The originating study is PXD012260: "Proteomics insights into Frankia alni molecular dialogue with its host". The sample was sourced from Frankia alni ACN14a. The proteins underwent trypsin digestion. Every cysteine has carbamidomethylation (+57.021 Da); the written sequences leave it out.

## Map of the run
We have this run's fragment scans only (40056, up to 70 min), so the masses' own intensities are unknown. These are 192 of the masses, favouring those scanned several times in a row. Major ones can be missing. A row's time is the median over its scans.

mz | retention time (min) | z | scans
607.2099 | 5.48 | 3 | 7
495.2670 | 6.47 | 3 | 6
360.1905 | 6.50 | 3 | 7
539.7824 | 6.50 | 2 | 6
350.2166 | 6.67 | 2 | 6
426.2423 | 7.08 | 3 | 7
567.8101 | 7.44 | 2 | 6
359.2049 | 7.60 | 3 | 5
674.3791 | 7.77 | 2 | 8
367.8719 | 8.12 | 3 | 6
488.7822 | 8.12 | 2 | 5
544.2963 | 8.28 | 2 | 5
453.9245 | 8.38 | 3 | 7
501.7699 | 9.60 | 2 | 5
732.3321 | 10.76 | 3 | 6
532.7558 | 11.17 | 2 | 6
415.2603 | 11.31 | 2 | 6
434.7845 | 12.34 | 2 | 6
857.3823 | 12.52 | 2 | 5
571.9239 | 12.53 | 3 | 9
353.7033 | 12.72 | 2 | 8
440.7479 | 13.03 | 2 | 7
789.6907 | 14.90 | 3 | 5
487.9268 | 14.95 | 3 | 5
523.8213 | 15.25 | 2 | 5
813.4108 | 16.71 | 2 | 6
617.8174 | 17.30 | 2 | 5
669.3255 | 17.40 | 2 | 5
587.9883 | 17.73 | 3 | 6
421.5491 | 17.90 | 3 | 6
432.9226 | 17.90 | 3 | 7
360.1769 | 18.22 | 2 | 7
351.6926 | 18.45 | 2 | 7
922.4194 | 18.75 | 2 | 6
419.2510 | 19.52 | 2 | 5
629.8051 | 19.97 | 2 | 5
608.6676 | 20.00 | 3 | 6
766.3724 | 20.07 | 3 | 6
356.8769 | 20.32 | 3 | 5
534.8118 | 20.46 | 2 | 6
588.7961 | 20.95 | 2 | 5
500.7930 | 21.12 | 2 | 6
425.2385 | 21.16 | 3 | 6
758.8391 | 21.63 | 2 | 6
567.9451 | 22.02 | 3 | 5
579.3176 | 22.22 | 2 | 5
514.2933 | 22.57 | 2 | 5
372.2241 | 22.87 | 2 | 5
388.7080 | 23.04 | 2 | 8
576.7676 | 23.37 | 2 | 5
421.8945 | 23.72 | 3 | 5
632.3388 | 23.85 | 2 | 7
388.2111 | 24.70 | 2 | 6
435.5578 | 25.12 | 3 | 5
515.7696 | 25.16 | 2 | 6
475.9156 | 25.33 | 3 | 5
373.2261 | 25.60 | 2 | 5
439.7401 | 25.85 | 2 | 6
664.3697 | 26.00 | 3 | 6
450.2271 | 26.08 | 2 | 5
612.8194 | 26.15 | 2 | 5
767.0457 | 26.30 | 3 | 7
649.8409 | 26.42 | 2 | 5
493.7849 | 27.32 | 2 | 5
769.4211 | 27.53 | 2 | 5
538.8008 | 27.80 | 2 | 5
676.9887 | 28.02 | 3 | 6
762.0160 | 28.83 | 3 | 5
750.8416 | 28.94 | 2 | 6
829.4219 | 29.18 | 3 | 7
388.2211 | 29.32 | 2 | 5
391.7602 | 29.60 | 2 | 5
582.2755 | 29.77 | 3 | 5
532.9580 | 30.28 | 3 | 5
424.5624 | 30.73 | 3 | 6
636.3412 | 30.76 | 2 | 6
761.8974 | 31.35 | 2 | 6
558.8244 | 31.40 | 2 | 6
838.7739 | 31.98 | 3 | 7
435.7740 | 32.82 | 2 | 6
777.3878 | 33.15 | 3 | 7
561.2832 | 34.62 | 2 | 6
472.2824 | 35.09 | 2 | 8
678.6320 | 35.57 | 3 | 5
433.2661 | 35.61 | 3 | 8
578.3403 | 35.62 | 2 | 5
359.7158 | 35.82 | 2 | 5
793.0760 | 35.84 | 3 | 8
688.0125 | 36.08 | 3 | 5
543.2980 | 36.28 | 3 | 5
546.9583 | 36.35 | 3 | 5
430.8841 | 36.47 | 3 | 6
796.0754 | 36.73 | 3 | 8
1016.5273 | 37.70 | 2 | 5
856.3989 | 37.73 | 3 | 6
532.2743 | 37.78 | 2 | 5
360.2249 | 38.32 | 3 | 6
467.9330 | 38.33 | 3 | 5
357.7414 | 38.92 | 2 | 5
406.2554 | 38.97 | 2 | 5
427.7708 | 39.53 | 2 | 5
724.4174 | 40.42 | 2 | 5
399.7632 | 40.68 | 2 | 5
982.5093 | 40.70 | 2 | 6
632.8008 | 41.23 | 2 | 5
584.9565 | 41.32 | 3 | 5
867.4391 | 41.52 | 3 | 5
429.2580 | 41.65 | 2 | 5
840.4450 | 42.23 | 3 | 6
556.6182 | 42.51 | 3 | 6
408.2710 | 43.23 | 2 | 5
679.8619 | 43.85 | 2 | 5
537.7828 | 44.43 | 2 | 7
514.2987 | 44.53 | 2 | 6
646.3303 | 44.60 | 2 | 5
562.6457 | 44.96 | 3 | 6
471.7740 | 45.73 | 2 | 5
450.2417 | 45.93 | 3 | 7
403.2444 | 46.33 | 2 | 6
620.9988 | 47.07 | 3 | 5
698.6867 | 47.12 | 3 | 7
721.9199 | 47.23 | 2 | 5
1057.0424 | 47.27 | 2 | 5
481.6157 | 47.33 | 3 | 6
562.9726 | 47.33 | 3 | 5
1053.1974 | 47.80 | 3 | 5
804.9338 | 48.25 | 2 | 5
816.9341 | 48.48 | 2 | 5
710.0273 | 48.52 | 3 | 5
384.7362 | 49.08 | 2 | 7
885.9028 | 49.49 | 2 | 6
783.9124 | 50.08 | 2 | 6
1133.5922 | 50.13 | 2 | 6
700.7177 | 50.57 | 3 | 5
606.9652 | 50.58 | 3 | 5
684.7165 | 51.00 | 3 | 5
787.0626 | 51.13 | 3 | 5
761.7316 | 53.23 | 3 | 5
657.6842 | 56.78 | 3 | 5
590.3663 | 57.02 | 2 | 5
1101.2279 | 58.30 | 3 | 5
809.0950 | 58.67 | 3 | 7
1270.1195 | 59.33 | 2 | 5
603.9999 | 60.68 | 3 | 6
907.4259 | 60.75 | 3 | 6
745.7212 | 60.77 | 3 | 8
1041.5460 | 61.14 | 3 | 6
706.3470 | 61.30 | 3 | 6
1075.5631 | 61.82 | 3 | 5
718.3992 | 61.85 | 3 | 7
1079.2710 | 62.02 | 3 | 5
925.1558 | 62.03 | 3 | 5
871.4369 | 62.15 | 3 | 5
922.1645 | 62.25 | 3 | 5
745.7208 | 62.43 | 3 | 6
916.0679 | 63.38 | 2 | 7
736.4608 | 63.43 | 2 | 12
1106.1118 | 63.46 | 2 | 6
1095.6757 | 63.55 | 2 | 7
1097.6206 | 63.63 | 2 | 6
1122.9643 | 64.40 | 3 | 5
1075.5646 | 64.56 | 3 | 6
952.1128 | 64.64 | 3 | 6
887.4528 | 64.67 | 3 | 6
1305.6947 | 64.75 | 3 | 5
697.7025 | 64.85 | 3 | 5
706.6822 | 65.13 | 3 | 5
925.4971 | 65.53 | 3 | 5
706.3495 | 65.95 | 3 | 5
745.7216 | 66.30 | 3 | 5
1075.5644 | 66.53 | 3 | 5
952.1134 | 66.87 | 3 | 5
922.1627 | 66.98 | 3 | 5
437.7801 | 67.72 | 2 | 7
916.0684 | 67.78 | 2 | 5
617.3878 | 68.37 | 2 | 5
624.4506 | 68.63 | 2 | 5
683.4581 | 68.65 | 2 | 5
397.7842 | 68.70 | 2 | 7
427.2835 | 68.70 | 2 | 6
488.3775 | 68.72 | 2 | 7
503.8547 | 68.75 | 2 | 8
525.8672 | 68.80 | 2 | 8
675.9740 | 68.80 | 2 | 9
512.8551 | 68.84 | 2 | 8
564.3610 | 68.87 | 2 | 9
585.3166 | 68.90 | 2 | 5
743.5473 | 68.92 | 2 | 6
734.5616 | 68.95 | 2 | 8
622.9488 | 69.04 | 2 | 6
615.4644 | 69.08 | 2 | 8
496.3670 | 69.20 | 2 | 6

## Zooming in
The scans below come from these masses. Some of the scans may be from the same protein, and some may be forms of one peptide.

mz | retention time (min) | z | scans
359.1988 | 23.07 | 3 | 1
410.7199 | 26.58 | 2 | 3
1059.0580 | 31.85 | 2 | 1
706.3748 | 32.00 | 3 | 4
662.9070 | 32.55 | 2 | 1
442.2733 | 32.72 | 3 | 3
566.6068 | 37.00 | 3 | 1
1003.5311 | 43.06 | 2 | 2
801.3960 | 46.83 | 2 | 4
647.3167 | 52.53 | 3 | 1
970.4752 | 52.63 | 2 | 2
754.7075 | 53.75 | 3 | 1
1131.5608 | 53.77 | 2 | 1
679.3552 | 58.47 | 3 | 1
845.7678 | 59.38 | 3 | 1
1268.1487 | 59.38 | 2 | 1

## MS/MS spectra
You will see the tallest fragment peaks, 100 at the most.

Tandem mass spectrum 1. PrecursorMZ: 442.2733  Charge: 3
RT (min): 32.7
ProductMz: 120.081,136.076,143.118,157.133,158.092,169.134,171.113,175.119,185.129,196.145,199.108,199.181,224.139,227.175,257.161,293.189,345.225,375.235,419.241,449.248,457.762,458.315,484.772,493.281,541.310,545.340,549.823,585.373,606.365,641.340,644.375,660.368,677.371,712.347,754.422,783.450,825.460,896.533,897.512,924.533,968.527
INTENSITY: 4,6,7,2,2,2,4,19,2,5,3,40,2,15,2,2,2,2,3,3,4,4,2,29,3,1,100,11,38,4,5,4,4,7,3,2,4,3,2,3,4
Possible sequences:
* ILIANRGEIAVR | 99%
From: biotin carboxylase (accC, Q0RRE8)
Peak labels:
175.119  y1
345.225  y3
644.375  y6
457.762  y8^2
493.281  y9^2
549.823  y10^2
606.365  y11^2
227.175  b2
158.092  y1-NH3
257.161  y2-NH3
783.450  y7-NH3
449.248  y8-NH3^2
968.527  y9-NH3
484.772  y9-NH3^2
541.310  y10-NH3^2
199.181  a2
143.118  AV-CO internal
157.133  IA-CO internal
171.113  AV internal
185.129  IA internal

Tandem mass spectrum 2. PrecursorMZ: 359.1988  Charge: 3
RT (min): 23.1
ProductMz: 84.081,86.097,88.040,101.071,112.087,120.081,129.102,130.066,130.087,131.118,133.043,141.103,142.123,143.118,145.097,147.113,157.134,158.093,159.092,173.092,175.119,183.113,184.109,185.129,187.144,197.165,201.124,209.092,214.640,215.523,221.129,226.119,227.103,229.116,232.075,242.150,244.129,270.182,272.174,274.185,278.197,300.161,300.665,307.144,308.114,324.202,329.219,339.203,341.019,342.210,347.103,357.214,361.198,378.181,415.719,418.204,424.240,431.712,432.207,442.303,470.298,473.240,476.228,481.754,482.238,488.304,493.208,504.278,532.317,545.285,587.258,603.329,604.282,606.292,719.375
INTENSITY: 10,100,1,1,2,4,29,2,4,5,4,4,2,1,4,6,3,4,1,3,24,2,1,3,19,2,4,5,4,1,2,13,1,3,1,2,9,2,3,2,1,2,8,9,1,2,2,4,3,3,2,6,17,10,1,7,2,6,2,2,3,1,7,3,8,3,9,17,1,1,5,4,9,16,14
Possible sequences:
* IDKILDACK | 99%
From: biotin carboxylase (accC, Q0RRE8)
Peak labels:
147.113  y1
307.144  y2
378.181  y3
493.208  y4
606.292  y5
719.375  y6
424.240  y7^2
481.754  y8^2
229.116  b2
357.214  b3
470.298  b4
129.102  y1-H2O
130.087  y1-NH3
473.240  y8-NH3^2
339.203  b3-H2O
201.124  a2
329.219  a3
442.303  a4
232.075  AC internal
244.129  DK internal
347.103  DAC internal
84.081  imm(K-NH3)
86.097  imm(L/I)
88.040  imm(D)
133.043  imm(C(cam))

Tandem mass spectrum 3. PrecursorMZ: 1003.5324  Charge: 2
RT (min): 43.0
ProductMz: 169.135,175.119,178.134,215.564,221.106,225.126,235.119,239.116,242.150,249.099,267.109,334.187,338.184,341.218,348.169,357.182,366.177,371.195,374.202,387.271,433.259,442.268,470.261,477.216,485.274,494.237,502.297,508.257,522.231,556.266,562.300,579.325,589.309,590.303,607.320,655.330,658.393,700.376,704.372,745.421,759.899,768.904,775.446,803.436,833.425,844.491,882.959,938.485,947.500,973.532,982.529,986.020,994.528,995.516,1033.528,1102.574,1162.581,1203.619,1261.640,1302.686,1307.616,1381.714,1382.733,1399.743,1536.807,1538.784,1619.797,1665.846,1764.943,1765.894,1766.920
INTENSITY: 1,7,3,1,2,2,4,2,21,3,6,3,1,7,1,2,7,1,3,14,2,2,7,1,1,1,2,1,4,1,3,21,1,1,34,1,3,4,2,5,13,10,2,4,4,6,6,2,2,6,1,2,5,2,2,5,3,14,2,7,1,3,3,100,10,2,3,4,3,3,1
Possible sequences:
* LQVEHPVTEEVSGVDLVR | 99%
From: biotin carboxylase (accC, Q0RRE8)
Peak labels:
175.119  y1
387.271  y3
502.297  y4
658.393  y6
745.421  y7
844.491  y8
973.532  y9
1102.574  y10
1203.619  y11
1302.686  y12
1399.743  y13
700.376  y13^2
1536.807  y14
768.904  y14^2
1665.846  y15
833.425  y15^2
882.959  y16^2
242.150  b2
341.218  b3
470.261  b4
607.320  b5
704.372  b6
803.436  b7
1033.528  b9
1162.581  b10
1261.640  b11
1619.797  b15
485.274  y4-NH3
759.899  y14-H2O^2
938.485  y17-NH3^2
225.126  b2-NH3
589.309  b5-H2O
442.268  a4
579.325  a5
775.446  a7
994.528  prec-H2O^2
235.119  HP internal
239.116  EH-CO internal
249.099  EH-H2O internal
267.109  EH internal
334.187  HPV internal
348.169  VEH-H2O internal
366.177  VEH internal
494.237  QVEH internal
655.330  PVTEEV internal

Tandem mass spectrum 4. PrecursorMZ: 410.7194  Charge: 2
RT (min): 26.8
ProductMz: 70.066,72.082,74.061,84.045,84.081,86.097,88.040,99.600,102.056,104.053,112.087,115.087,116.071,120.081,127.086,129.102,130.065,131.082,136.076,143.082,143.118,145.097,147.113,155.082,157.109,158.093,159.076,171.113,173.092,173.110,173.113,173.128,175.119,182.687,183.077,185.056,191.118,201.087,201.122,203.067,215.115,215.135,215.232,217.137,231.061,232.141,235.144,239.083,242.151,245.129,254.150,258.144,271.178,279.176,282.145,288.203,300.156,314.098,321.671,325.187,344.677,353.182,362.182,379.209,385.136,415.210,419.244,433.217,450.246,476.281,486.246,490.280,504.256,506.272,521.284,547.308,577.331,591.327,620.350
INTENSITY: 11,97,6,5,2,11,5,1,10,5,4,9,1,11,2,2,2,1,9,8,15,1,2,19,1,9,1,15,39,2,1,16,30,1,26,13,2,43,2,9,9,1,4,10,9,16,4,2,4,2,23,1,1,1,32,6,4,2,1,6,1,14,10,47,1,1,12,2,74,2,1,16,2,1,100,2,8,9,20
Possible sequences:
* EAVAAFGR | 99%
From: biotin carboxylase (accC, Q0RRE8)
Peak labels:
175.119  y1
232.141  y2
379.209  y3
450.246  y4
521.284  y5
620.350  y6
201.087  b2
300.156  b3
157.109  y1-H2O
158.093  y1-NH3
215.115  y2-NH3
362.182  y3-NH3
433.217  y4-NH3
504.256  y5-NH3
183.077  b2-H2O
282.145  b3-H2O
353.182  b4-H2O
102.056  a1
173.092  a2
115.087  AA-CO internal
143.082  AA internal
143.118  AV-CO internal
171.113  AV internal
242.151  AVA internal
72.082  imm(V)
84.045  imm(E-H2O)
112.087  imm(R-NH3)
120.081  imm(F)

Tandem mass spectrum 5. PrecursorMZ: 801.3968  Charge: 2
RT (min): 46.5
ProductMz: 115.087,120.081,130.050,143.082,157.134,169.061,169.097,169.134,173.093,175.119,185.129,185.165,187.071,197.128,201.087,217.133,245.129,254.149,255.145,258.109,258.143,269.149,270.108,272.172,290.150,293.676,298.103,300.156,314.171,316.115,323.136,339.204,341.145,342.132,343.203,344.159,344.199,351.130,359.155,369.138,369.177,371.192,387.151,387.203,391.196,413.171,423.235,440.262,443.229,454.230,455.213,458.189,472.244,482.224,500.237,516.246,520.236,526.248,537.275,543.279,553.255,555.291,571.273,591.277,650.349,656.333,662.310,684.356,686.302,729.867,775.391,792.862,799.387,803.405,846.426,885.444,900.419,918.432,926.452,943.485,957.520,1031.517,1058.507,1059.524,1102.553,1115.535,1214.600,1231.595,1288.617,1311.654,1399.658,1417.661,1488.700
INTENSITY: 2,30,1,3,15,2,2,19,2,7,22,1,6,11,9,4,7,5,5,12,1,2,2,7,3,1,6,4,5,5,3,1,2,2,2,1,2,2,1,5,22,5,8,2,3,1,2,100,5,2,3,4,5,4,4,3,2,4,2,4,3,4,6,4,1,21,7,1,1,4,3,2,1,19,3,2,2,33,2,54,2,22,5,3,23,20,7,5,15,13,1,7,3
Possible sequences:
* IAEGEALDFTDPAPR | 99%
From: biotin carboxylase (accC, Q0RRE8)
Peak labels:
175.119  y1
272.172  y2
440.262  y4
555.291  y5
656.333  y6
803.405  y7
918.432  y8
1031.517  y9
1102.553  y10
1231.595  y11
1288.617  y12
1417.661  y13
1488.700  y14
185.129  b2
314.171  b3
371.192  b4
500.237  b5
571.273  b6
684.356  b7
799.387  b8
255.145  y2-NH3
423.235  y4-NH3
537.275  y5-H2O
900.419  y8-H2O
1399.658  y13-H2O
482.224  b5-H2O
157.134  a2
472.244  a5
543.279  a6
169.061  EG-H2O internal
169.097  PA internal
173.093  AE-CO internal
187.071  EG internal
201.087  AE internal
258.109  AEG internal
298.103  EGE-H2O internal
300.156  ALD internal
316.115  EGE internal
387.151  AEGE internal
120.081  imm(F)

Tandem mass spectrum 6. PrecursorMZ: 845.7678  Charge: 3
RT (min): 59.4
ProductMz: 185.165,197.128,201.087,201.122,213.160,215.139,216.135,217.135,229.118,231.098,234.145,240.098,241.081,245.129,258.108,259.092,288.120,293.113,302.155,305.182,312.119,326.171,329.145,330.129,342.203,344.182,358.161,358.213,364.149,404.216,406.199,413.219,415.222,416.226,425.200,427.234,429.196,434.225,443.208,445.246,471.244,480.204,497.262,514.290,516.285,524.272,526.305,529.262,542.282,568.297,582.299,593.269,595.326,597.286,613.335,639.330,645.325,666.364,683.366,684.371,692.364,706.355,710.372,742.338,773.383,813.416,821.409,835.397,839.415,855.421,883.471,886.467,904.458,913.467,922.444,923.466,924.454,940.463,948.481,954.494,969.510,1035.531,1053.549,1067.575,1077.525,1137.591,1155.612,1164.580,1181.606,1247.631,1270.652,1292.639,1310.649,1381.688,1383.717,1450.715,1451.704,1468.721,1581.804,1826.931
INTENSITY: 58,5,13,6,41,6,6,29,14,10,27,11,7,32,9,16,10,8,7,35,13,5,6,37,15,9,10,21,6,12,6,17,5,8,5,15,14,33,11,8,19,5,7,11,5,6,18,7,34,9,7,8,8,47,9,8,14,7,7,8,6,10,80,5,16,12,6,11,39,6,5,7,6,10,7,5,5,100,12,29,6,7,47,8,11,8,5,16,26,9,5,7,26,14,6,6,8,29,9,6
Possible sequences:
* LVEEAPAPFLSAEQLTELYEASK | 99%
From: biotin carboxylase (accC, Q0RRE8)
Peak labels:
234.145  y2
305.182  y3
434.225  y4
597.286  y5
839.415  y7
940.463  y8
1053.549  y9
1181.606  y10
1310.649  y11
1381.688  y12
1468.721  y13
1581.804  y14
913.467  y16^2
213.160  b2
342.203  b3
471.244  b4
542.282  b5
639.330  b6
710.372  b7
954.494  b9
1067.575  b10
216.135  y2-H2O
821.409  y7-H2O
922.444  y8-H2O
1035.531  y9-H2O
1164.580  y10-NH3
582.299  y10-H2O^2
1292.639  y11-H2O
1450.715  y13-H2O
904.458  y16-H2O^2
524.272  b5-H2O
692.364  b7-H2O
185.165  a2
514.290  a5
197.128  LT-H2O internal
201.087  EA internal
201.122  LS internal
215.139  LT internal
217.135  PF-CO internal
229.118  VE internal
231.098  TE internal
240.098  EQ-H2O internal
241.081  EE-H2O internal
245.129  PF internal
258.108  EQ internal
259.092  EE internal
288.120  SAE internal
293.113  YE internal
312.119  EEA-H2O internal
326.171  LTE-H2O internal
329.145  AEQ internal
330.129  EEA internal
344.182  LTE internal
358.161  VEE internal
358.213  PFL internal
364.149  YEA internal
406.199  ELY internal
413.219  PAPF internal
429.196  VEEA internal
445.246  PFLS internal
516.285  PFLSA internal
526.305  PAPFL internal
613.335  PAPFLS internal
645.325  PFLSAE internal

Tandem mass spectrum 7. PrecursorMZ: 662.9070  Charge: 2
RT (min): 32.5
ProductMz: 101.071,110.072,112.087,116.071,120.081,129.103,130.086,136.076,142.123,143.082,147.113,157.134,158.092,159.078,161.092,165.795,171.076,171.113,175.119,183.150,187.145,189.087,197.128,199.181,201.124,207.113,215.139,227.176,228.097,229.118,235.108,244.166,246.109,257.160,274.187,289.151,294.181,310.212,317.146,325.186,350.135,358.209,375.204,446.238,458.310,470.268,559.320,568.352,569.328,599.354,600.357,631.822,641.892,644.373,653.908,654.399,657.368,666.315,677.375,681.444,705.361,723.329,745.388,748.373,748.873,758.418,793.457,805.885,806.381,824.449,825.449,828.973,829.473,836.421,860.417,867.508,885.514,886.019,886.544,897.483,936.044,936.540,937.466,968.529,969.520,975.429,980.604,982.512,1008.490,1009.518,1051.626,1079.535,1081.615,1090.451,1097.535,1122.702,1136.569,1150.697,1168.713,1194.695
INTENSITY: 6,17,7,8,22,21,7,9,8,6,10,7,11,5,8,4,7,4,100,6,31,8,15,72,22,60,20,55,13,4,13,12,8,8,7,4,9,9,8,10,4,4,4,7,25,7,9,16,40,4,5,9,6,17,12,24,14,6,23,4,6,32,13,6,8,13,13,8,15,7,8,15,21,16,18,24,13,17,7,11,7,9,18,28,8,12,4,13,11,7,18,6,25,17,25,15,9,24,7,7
The same neutral mass as scan 1, in a different charge state and at about the same time. Recurring here: that scan's b2, y1 and y6.
Possible sequences:
* ILIANRGEIAVR | 99%
From: biotin carboxylase (accC, Q0RRE8)
Peak labels:
175.119  y1
274.187  y2
458.310  y4
644.373  y6
227.176  b2
681.444  b6
867.508  b8
1051.626  b10
1150.697  b11
158.092  y1-NH3
257.160  y2-NH3
897.483  y8-NH3
968.529  y9-NH3
1081.615  y10-NH3
1194.695  y11-NH3
199.181  a2
1122.702  a11
653.908  prec-H2O^2
654.399  prec-NH3^2
112.087  imm(R-NH3)
Likely also present: STGAATLGGDEAFK, 2+, precursor 662.82. Ions: y1 147.113, b2 189.087, b3 246.109, y2 294.181, b4 317.146, y6 666.315, y7 723.329, y8 836.421, y9 937.466, y11 1079.535

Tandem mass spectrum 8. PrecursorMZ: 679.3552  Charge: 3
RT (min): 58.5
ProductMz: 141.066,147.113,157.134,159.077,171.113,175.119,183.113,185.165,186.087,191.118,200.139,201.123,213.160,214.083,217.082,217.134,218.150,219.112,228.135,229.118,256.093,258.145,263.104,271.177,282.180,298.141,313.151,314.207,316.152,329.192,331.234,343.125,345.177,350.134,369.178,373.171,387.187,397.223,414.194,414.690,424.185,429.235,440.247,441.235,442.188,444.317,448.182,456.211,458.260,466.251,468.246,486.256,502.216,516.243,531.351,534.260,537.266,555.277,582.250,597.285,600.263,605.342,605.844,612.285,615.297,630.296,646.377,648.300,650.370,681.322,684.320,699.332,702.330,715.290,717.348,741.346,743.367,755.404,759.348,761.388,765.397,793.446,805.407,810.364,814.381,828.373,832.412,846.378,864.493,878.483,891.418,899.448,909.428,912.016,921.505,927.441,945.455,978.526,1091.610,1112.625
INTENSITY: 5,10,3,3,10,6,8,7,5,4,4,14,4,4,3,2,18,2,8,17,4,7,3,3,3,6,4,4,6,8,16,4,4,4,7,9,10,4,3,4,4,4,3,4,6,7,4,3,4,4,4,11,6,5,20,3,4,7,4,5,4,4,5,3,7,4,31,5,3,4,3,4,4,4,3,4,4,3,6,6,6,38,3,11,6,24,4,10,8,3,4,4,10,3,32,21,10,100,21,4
Possible sequences:
* LDTGVESGSVIGGAFDSLLAK | 99%
From: biotin carboxylase (accC, Q0RRE8)
Peak labels:
147.113  y1
218.150  y2
331.234  y3
444.317  y4
531.351  y5
646.377  y6
793.446  y7
397.223  y7^2
921.505  y9
978.526  y10
1091.610  y11
229.118  b2
387.187  b4
486.256  b5
615.297  b6
702.330  b7
759.348  b8
846.378  b9
945.455  b10
200.139  y2-H2O
314.207  y3-NH3
369.178  b4-H2O
468.246  b5-H2O
597.285  b6-H2O
684.320  b7-H2O
741.346  b8-H2O
828.373  b9-H2O
927.441  b10-H2O
201.123  a2
458.260  a5
141.066  TG-H2O internal
159.077  TG internal
171.113  IG internal
185.165  VI-CO internal
186.087  GGA internal
191.118  AF-CO internal
213.160  VI internal
217.082  DT internal
219.112  AF internal
228.135  IGG internal
258.145  TGV internal
263.104  FD internal
298.141  VES-H2O internal
316.152  VES internal
350.134  FDS internal
373.171  DTGV internal
429.235  DSLL internal

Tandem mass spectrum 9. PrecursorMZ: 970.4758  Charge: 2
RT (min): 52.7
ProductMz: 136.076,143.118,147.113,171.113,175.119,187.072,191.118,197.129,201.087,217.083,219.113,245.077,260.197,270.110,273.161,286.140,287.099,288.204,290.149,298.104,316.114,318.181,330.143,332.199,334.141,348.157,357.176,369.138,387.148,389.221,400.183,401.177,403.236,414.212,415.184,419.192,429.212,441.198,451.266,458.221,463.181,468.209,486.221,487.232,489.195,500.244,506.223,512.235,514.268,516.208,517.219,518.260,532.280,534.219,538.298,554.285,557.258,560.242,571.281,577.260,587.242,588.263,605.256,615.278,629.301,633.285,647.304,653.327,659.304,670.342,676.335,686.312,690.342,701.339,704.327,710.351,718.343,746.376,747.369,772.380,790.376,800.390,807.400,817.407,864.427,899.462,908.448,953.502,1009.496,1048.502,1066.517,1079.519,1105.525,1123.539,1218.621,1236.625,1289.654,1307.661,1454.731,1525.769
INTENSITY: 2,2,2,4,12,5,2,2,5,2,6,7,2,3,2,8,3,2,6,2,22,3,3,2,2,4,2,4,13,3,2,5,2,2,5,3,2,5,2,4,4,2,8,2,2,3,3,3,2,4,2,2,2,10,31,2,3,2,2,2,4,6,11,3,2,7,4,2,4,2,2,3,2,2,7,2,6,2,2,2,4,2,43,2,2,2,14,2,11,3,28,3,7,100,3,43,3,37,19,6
Possible sequences:
* VADEAFALGGTTPGDSYLR | 99%
From: biotin carboxylase (accC, Q0RRE8)
Peak labels:
175.119  y1
288.204  y2
451.266  y3
538.298  y4
653.327  y5
710.351  y6
807.400  y7
908.448  y8
1009.496  y9
1066.517  y10
1123.539  y11
1236.625  y12
1307.661  y13
1454.731  y14
1525.769  y15
171.113  b2
286.140  b3
415.184  b4
486.221  b5
633.285  b6
704.327  b7
817.407  b8
790.376  y7-NH3
1048.502  y10-H2O
1105.525  y11-H2O
1218.621  y12-H2O
1289.654  y13-H2O
468.209  b5-H2O
615.278  b6-H2O
686.312  b7-H2O
143.118  a2
676.335  a7
187.072  AD internal
191.118  AF-CO internal
201.087  EA internal
217.083  DE-CO internal
219.113  AF internal
245.077  DE internal
270.110  PGD internal
290.149  AFA internal
298.104  ADE-H2O internal
316.114  ADE internal
330.143  EAF-H2O internal
332.199  FAL internal
348.157  EAF internal
357.176  GTTP internal
389.221  FALG internal
403.236  AFAL internal
419.192  EAFA internal
463.181  DEAF internal
136.076  imm(Y)

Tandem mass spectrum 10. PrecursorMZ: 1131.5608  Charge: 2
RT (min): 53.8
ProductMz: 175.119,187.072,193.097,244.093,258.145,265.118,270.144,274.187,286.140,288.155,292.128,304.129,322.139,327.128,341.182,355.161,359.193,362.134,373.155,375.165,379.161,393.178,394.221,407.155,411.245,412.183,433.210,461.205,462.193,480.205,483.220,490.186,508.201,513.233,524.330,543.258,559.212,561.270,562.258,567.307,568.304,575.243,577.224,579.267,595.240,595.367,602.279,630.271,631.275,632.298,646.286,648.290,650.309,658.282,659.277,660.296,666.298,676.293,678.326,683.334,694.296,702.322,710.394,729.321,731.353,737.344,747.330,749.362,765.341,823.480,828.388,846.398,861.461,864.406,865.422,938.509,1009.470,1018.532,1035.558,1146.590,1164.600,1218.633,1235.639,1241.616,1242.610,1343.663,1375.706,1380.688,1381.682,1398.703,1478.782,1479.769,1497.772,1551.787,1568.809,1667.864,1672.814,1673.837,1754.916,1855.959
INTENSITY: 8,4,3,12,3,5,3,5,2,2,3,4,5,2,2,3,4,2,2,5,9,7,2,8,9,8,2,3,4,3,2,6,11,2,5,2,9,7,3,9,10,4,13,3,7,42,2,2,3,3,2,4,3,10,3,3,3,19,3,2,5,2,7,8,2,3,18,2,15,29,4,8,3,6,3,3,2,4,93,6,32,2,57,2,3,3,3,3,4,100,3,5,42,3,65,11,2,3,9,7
Possible sequences:
* DAGYTSVAVYAEPDIDALHVR | 99%
From: biotin carboxylase (accC, Q0RRE8)
Peak labels:
175.119  y1
274.187  y2
411.245  y3
524.330  y4
595.367  y5
710.394  y6
823.480  y7
938.509  y8
1035.558  y9
1164.600  y10
1235.639  y11
1398.703  y12
1497.772  y13
1568.809  y14
1667.864  y15
1754.916  y16
1855.959  y17
187.072  b2
244.093  b3
407.155  b4
508.201  b5
595.240  b6
765.341  b8
864.406  b9
394.221  y3-NH3
1018.532  y9-NH3
1146.590  y10-H2O
1380.688  y12-H2O
1381.682  y12-NH3
1479.769  y13-H2O
1551.787  y14-NH3
577.224  b6-H2O
676.293  b7-H2O
747.330  b8-H2O
846.398  b9-H2O
1009.470  b10-H2O
379.161  a4
737.344  a8
258.145  SVA internal
265.118  YT internal
270.144  TSV-H2O internal
288.155  TSV internal
292.128  AGY internal
304.129  GYT-H2O internal
322.139  GYT internal
359.193  TSVA internal
393.178  AGYT internal
461.205  YAEP internal

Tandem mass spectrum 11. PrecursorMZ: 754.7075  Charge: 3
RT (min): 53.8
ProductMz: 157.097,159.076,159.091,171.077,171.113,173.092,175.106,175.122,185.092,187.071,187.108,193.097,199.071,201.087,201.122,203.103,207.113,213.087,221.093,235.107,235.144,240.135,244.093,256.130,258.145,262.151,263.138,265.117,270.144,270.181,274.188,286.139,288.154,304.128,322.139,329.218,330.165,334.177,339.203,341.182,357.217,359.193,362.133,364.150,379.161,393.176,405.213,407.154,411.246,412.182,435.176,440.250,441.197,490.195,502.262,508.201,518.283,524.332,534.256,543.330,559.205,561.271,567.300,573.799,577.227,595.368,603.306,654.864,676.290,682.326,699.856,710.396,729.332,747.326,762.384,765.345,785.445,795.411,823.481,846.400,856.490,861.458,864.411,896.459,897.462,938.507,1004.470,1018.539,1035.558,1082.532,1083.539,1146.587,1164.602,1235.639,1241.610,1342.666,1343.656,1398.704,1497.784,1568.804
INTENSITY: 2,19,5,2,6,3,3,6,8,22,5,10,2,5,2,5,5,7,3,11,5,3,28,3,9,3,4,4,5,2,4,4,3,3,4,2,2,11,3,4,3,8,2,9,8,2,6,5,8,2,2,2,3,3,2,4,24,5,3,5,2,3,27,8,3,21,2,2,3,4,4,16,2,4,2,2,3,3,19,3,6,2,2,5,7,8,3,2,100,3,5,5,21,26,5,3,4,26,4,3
Same neutral mass as scan 10, in a different charge state and at about the same time. Shared peaks include scan 10's y7, y8, y9, y10, y11, y12, y13 and y14.
Possible sequences:
* DAGYTSVAVYAEPDIDALHVR | 99%
From: biotin carboxylase (accC, Q0RRE8)
Peak labels:
175.122  y1
274.188  y2
411.246  y3
524.332  y4
595.368  y5
710.396  y6
823.481  y7
938.507  y8
1035.558  y9
518.283  y9^2
1164.602  y10
1235.639  y11
1398.704  y12
699.856  y12^2
1497.784  y13
1568.804  y14
187.071  b2
244.093  b3
407.154  b4
508.201  b5
765.345  b8
864.411  b9
1018.539  y9-NH3
1146.587  y10-H2O
573.799  y10-H2O^2
490.195  b5-H2O
577.227  b6-H2O
676.290  b7-H2O
747.326  b8-H2O
846.400  b9-H2O
159.076  a2
379.161  a4
171.113  VA internal
173.092  AE-CO internal
185.092  PD-CO internal
187.108  SV internal
193.097  GY-CO internal
201.087  AE internal
207.113  YA-CO internal
213.087  PD internal
221.093  GY internal
235.107  YA internal
235.144  VY-CO internal
240.135  SVA-H2O internal
258.145  SVA internal
263.138  VY internal
265.117  YT internal
270.144  TSV-H2O internal
270.181  VAV internal
288.154  TSV internal
304.128  GYT-H2O internal
322.139  GYT internal
334.177  AVY internal
357.217  SVAV internal
359.193  TSVA internal
364.150  YAE internal
393.176  AGYT internal
405.213  AVYA internal
441.197  PDID internal
Likely also present: TTTTALTDLTGTWTIDPAHSR, 3+, precursor 753.71. Ions: b2 203.103, y2 262.151, y5 567.300, y6 682.326, y7 795.411, y8 896.459

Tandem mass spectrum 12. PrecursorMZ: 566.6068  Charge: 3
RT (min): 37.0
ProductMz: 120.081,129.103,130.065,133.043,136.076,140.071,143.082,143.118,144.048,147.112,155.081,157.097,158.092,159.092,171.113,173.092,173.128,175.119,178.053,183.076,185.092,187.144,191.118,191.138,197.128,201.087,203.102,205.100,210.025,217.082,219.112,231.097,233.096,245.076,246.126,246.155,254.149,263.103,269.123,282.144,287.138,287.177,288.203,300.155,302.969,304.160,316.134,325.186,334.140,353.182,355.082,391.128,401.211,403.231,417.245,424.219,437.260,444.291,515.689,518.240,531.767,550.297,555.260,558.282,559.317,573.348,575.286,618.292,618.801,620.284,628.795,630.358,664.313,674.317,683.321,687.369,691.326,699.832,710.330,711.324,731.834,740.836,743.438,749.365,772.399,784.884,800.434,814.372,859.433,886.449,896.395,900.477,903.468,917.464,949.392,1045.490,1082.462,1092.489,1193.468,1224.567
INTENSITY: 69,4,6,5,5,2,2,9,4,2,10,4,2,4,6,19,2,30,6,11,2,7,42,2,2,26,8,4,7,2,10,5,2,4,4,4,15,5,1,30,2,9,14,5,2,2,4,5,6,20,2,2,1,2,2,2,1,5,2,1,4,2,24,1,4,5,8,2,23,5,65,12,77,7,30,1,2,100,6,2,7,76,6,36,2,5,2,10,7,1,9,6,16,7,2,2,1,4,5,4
Against scan 4, this peptide measures about 877.37 Da heavier. Recurring here: that scan's b2, b3 and y1.
Possible sequences:
* EAVAAFGRGECFVER | 99%
From: biotin carboxylase (accC, Q0RRE8)
Peak labels:
175.119  y1
304.160  y2
403.231  y3
550.297  y4
710.330  y5
896.395  y7
555.260  y9^2
628.795  y10^2
664.313  y11^2
699.832  y12^2
749.365  y13^2
784.884  y14^2
201.087  b2
300.155  b3
859.433  b9
158.092  y1-NH3
287.138  y2-NH3
518.240  y8-NH3^2
1092.489  y9-NH3
620.284  y10-NH3^2
183.076  b2-H2O
282.144  b3-H2O
353.182  b4-H2O
424.219  b5-H2O
173.092  a2
143.082  AA internal
143.118  AV-CO internal
171.113  AV internal
191.118  AF-CO internal
219.112  AF internal
120.081  imm(F)
133.043  imm(C(cam))
Likely also present: TECLADVVAR, 2+, precursor 567.28. Ions: b2 231.097, y2 246.155, b3 391.128, y4 444.291, y5 559.317, y6 630.358, y7 743.438, y8 903.468

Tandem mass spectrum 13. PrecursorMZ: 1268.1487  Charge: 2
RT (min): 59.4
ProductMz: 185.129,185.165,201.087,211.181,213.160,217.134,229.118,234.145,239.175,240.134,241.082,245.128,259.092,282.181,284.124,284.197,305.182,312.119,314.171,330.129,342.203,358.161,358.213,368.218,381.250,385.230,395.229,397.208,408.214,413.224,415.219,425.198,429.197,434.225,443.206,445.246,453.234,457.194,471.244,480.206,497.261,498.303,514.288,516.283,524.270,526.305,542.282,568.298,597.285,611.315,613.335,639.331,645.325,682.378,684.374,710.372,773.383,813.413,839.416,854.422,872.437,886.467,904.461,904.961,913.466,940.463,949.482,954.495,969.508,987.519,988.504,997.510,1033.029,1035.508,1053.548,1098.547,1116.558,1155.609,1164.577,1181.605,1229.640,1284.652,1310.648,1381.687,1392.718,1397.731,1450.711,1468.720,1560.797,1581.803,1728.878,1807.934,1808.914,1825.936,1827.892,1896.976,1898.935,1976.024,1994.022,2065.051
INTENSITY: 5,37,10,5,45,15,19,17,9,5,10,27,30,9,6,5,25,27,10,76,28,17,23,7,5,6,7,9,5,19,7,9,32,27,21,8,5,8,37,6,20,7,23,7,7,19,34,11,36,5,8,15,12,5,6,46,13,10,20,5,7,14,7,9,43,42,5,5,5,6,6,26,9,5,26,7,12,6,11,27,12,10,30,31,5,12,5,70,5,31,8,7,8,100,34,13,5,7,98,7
Same neutral mass as scan 6, in a different charge state and at about the same time. Recurring here: scan 6's y8, y9, y10, y11, y12, y13, y14 and y16^2.
Possible sequences:
* LVEEAPAPFLSAEQLTELYEASK | 99%
From: biotin carboxylase (accC, Q0RRE8)
Peak labels:
234.145  y2
305.182  y3
434.225  y4
597.285  y5
839.416  y7
940.463  y8
1053.548  y9
1181.605  y10
1310.648  y11
1381.687  y12
1468.720  y13
1581.803  y14
1728.878  y15
913.466  y16^2
1896.976  y17
1994.022  y18
997.510  y18^2
2065.051  y19
1033.029  y19^2
213.160  b2
342.203  b3
471.244  b4
542.282  b5
639.331  b6
710.372  b7
954.495  b9
1825.936  b17
1164.577  y10-NH3
1450.711  y13-H2O
904.461  y16-H2O^2
988.504  y18-H2O^2
453.234  b4-H2O
524.270  b5-H2O
185.165  a2
514.288  a5
682.378  a7
201.087  EA internal
217.134  PF-CO internal
229.118  VE internal
240.134  APA internal
241.082  EE-H2O internal
245.128  PF internal
259.092  EE internal
312.119  EEA-H2O internal
330.129  EEA internal
358.161  VEE internal
358.213  PFL internal
429.197  VEEA internal
445.246  PFLS internal
516.283  PFLSA internal
526.305  PAPFL internal
613.335  PAPFLS internal
645.325  PFLSAE internal
904.961  y16-H2O^2 isotope

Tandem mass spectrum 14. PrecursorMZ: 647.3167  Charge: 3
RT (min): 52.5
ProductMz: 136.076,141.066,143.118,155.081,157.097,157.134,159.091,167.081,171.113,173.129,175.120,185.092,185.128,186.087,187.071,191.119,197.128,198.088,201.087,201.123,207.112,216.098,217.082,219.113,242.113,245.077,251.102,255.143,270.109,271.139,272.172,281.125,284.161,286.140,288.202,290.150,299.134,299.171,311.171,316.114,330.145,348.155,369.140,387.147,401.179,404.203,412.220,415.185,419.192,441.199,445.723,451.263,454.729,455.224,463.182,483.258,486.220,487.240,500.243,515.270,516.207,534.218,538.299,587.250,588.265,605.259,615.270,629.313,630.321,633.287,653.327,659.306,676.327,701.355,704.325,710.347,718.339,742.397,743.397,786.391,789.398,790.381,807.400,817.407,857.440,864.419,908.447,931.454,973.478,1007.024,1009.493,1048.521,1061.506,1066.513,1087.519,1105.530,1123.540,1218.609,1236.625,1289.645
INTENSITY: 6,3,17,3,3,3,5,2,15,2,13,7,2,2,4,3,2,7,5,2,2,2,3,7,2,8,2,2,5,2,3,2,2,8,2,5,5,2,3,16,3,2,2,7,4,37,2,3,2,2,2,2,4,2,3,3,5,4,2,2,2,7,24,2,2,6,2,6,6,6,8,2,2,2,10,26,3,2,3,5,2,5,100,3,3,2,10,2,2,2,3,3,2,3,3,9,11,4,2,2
The same neutral mass as scan 9, at another charge and at about the same time. Recurring here: scan 9's y5, y6, y7, y8, y9, y10, y11 and y12.
Possible sequences:
* VADEAFALGGTTPGDSYLR | 99%
From: biotin carboxylase (accC, Q0RRE8)
Peak labels:
175.120  y1
288.202  y2
451.263  y3
538.299  y4
653.327  y5
710.347  y6
807.400  y7
404.203  y7^2
908.447  y8
454.729  y8^2
1009.493  y9
1066.513  y10
1123.540  y11
1236.625  y12
171.113  b2
286.140  b3
415.185  b4
486.220  b5
633.287  b6
704.325  b7
817.407  b8
931.454  b10
789.398  y7-H2O
790.381  y7-NH3
445.723  y8-H2O^2
1105.530  y11-H2O
1218.609  y12-H2O
1289.645  y13-H2O
143.118  a2
676.327  a7
155.081  PG internal
157.134  AL-CO internal
185.128  AL internal
187.071  AD internal
191.119  AF-CO internal
198.088  GGT-H2O internal
201.087  EA internal
216.098  GGT internal
217.082  DE-CO internal
219.113  AF internal
245.077  DE internal
251.102  SY internal
270.109  PGD internal
290.150  AFA internal
299.171  ALGG internal
316.114  ADE internal
330.145  EAF-H2O internal
348.155  EAF internal
419.192  EAFA internal
463.182  DEAF internal
136.076  imm(Y)

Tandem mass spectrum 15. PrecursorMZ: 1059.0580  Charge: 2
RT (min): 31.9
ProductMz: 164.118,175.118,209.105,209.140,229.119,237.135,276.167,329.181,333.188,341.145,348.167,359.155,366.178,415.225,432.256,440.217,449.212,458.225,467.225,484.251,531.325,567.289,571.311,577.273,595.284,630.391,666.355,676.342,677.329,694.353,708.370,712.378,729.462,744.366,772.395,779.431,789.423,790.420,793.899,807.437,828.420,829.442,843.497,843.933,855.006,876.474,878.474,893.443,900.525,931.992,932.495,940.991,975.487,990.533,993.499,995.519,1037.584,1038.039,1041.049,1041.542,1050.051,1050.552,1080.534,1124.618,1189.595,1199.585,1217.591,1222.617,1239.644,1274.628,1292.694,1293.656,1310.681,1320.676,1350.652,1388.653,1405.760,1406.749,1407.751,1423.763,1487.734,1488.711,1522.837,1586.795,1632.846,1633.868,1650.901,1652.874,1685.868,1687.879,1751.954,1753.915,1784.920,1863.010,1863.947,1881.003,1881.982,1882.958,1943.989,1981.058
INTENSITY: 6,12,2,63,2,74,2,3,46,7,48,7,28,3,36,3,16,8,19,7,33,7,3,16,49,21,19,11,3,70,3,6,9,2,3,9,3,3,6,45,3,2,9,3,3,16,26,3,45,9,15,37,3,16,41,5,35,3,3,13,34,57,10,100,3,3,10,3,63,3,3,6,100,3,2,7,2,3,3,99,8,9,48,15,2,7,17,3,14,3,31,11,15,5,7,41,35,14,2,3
Possible sequences:
* HVETQVLADSHGNVVVVGTR | 99%
From: biotin carboxylase (accC, Q0RRE8)
Peak labels:
175.118  y1
276.167  y2
333.188  y3
432.256  y4
531.325  y5
630.391  y6
729.462  y7
843.497  y8
900.525  y9
1037.584  y10
1124.618  y11
1239.644  y12
1310.681  y13
1423.763  y14
712.378  y14^2
1522.837  y15
1650.901  y16
1751.954  y17
876.474  y17^2
1881.003  y18
940.991  y18^2
990.533  y19^2
237.135  b2
366.178  b3
467.225  b4
595.284  b5
694.353  b6
807.437  b7
878.474  b8
993.499  b9
1080.534  b10
1217.591  b11
1388.653  b13
1487.734  b14
744.366  b14^2
1586.795  b15
793.899  b15^2
1685.868  b16
1784.920  b17
415.225  y4-NH3
1222.617  y12-NH3
1293.656  y13-NH3
1405.760  y14-H2O
1406.749  y14-NH3
1633.868  y16-NH3
1863.947  y18-NH3
931.992  y18-H2O^2
348.167  b3-H2O
449.212  b4-H2O
577.273  b5-H2O
676.342  b6-H2O
677.329  b6-NH3
789.423  b7-H2O
975.487  b9-H2O
1199.585  b11-H2O
209.140  a2
567.289  a5
666.355  a6
1189.595  a11
1050.051  prec-H2O^2
1050.552  prec-NH3^2
229.119  VE internal
329.181  TQV internal
341.145  ETQ-H2O internal
359.155  ETQ internal
458.225  VETQ internal
932.495  y18-H2O^2 isotope
1407.751  y14-NH3 isotope

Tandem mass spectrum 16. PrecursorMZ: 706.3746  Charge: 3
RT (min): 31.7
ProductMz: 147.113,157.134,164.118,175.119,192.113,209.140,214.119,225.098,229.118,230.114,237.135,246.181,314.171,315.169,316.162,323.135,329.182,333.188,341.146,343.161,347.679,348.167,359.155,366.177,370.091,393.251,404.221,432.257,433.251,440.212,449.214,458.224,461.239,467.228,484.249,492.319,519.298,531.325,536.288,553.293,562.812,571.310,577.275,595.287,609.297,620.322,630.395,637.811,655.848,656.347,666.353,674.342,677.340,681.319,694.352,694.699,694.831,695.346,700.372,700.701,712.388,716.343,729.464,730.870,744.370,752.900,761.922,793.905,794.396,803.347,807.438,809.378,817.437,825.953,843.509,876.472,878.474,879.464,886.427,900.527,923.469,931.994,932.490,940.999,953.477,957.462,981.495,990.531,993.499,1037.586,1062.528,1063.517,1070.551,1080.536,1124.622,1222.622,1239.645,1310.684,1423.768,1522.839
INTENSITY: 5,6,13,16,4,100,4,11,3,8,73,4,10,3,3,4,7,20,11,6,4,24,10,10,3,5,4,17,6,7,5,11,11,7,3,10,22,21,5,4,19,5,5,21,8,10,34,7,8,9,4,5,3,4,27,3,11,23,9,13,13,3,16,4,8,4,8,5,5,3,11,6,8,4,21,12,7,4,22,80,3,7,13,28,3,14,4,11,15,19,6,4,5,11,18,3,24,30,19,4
Same neutral mass as scan 15, at another charge and at about the same time. Shared peaks include that scan's y12, y13, y14, y14^2, y15, y17^2, y18^2 and y19^2.
Possible sequences:
* HVETQVLADSHGNVVVVGTR | 99%
From: biotin carboxylase (accC, Q0RRE8)
Peak labels:
175.119  y1
333.188  y3
432.257  y4
531.325  y5
630.395  y6
729.464  y7
843.509  y8
900.527  y9
1037.586  y10
519.298  y10^2
1124.622  y11
562.812  y11^2
1239.645  y12
620.322  y12^2
1310.684  y13
655.848  y13^2
1423.768  y14
712.388  y14^2
1522.839  y15
761.922  y15^2
825.953  y16^2
876.472  y17^2
940.999  y18^2
990.531  y19^2
237.135  b2
366.177  b3
467.228  b4
595.287  b5
694.352  b6
347.679  b6^2
807.438  b7
404.221  b7^2
878.474  b8
993.499  b9
1080.536  b10
609.297  b11^2
637.811  b12^2
694.831  b13^2
744.370  b14^2
793.905  b15^2
316.162  y3-NH3
1222.622  y12-NH3
817.437  y16-NH3^2
931.994  y18-H2O^2
932.490  y18-NH3^2
348.167  b3-H2O
449.214  b4-H2O
577.275  b5-H2O
1062.528  b10-H2O
1063.517  b10-NH3
209.140  a2
666.353  a6
700.372  prec-H2O^3
700.701  prec-NH3^3
225.098  SH internal
229.118  VE internal
230.114  TQ internal
329.182  TQV internal
341.146  ETQ-H2O internal
359.155  ETQ internal
458.224  VETQ internal
656.347  y13^2 isotope
Likely also present: AAAEIAPDAEVEAR, 2+, precursor 706.86. Ions: b3 214.119, b4 343.161, y8 886.427, y9 957.462, y10 1070.551

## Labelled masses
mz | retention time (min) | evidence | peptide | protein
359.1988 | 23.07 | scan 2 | IDKILDACK | accC
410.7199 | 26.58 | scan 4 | EAVAAFGR | accC
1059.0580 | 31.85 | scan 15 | HVETQVLADSHGNVVVVGTR | accC
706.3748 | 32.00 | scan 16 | HVETQVLADSHGNVVVVGTR | accC
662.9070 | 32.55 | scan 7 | ILIANRGEIAVR | accC
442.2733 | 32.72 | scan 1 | ILIANRGEIAVR | accC
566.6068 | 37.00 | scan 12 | EAVAAFGRGECFVER | accC
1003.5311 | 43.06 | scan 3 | LQVEHPVTEEVSGVDLVR | accC
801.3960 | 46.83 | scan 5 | IAEGEALDFTDPAPR | accC
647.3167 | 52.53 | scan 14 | VADEAFALGGTTPGDSYLR | accC
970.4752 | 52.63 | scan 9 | VADEAFALGGTTPGDSYLR | accC
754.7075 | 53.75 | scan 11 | DAGYTSVAVYAEPDIDALHVR | accC
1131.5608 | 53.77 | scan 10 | DAGYTSVAVYAEPDIDALHVR | accC
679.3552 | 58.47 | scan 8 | LDTGVESGSVIGGAFDSLLAK | accC
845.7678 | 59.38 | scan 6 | LVEEAPAPFLSAEQLTELYEASK | accC
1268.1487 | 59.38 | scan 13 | LVEEAPAPFLSAEQLTELYEASK | accC

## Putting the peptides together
- Scans 1, 2, 3, 4, 5, 6, 7, 8, 9, 10, 11, 12, 13, 14, 15 and 16: 11 peptides of biotin carboxylase (accC, Q0RRE8). These scans cover residues 4-15, 22-70, 186-200, 207-226, 237-259, 292-309, 314-328 and 365-385 of its 586 residues.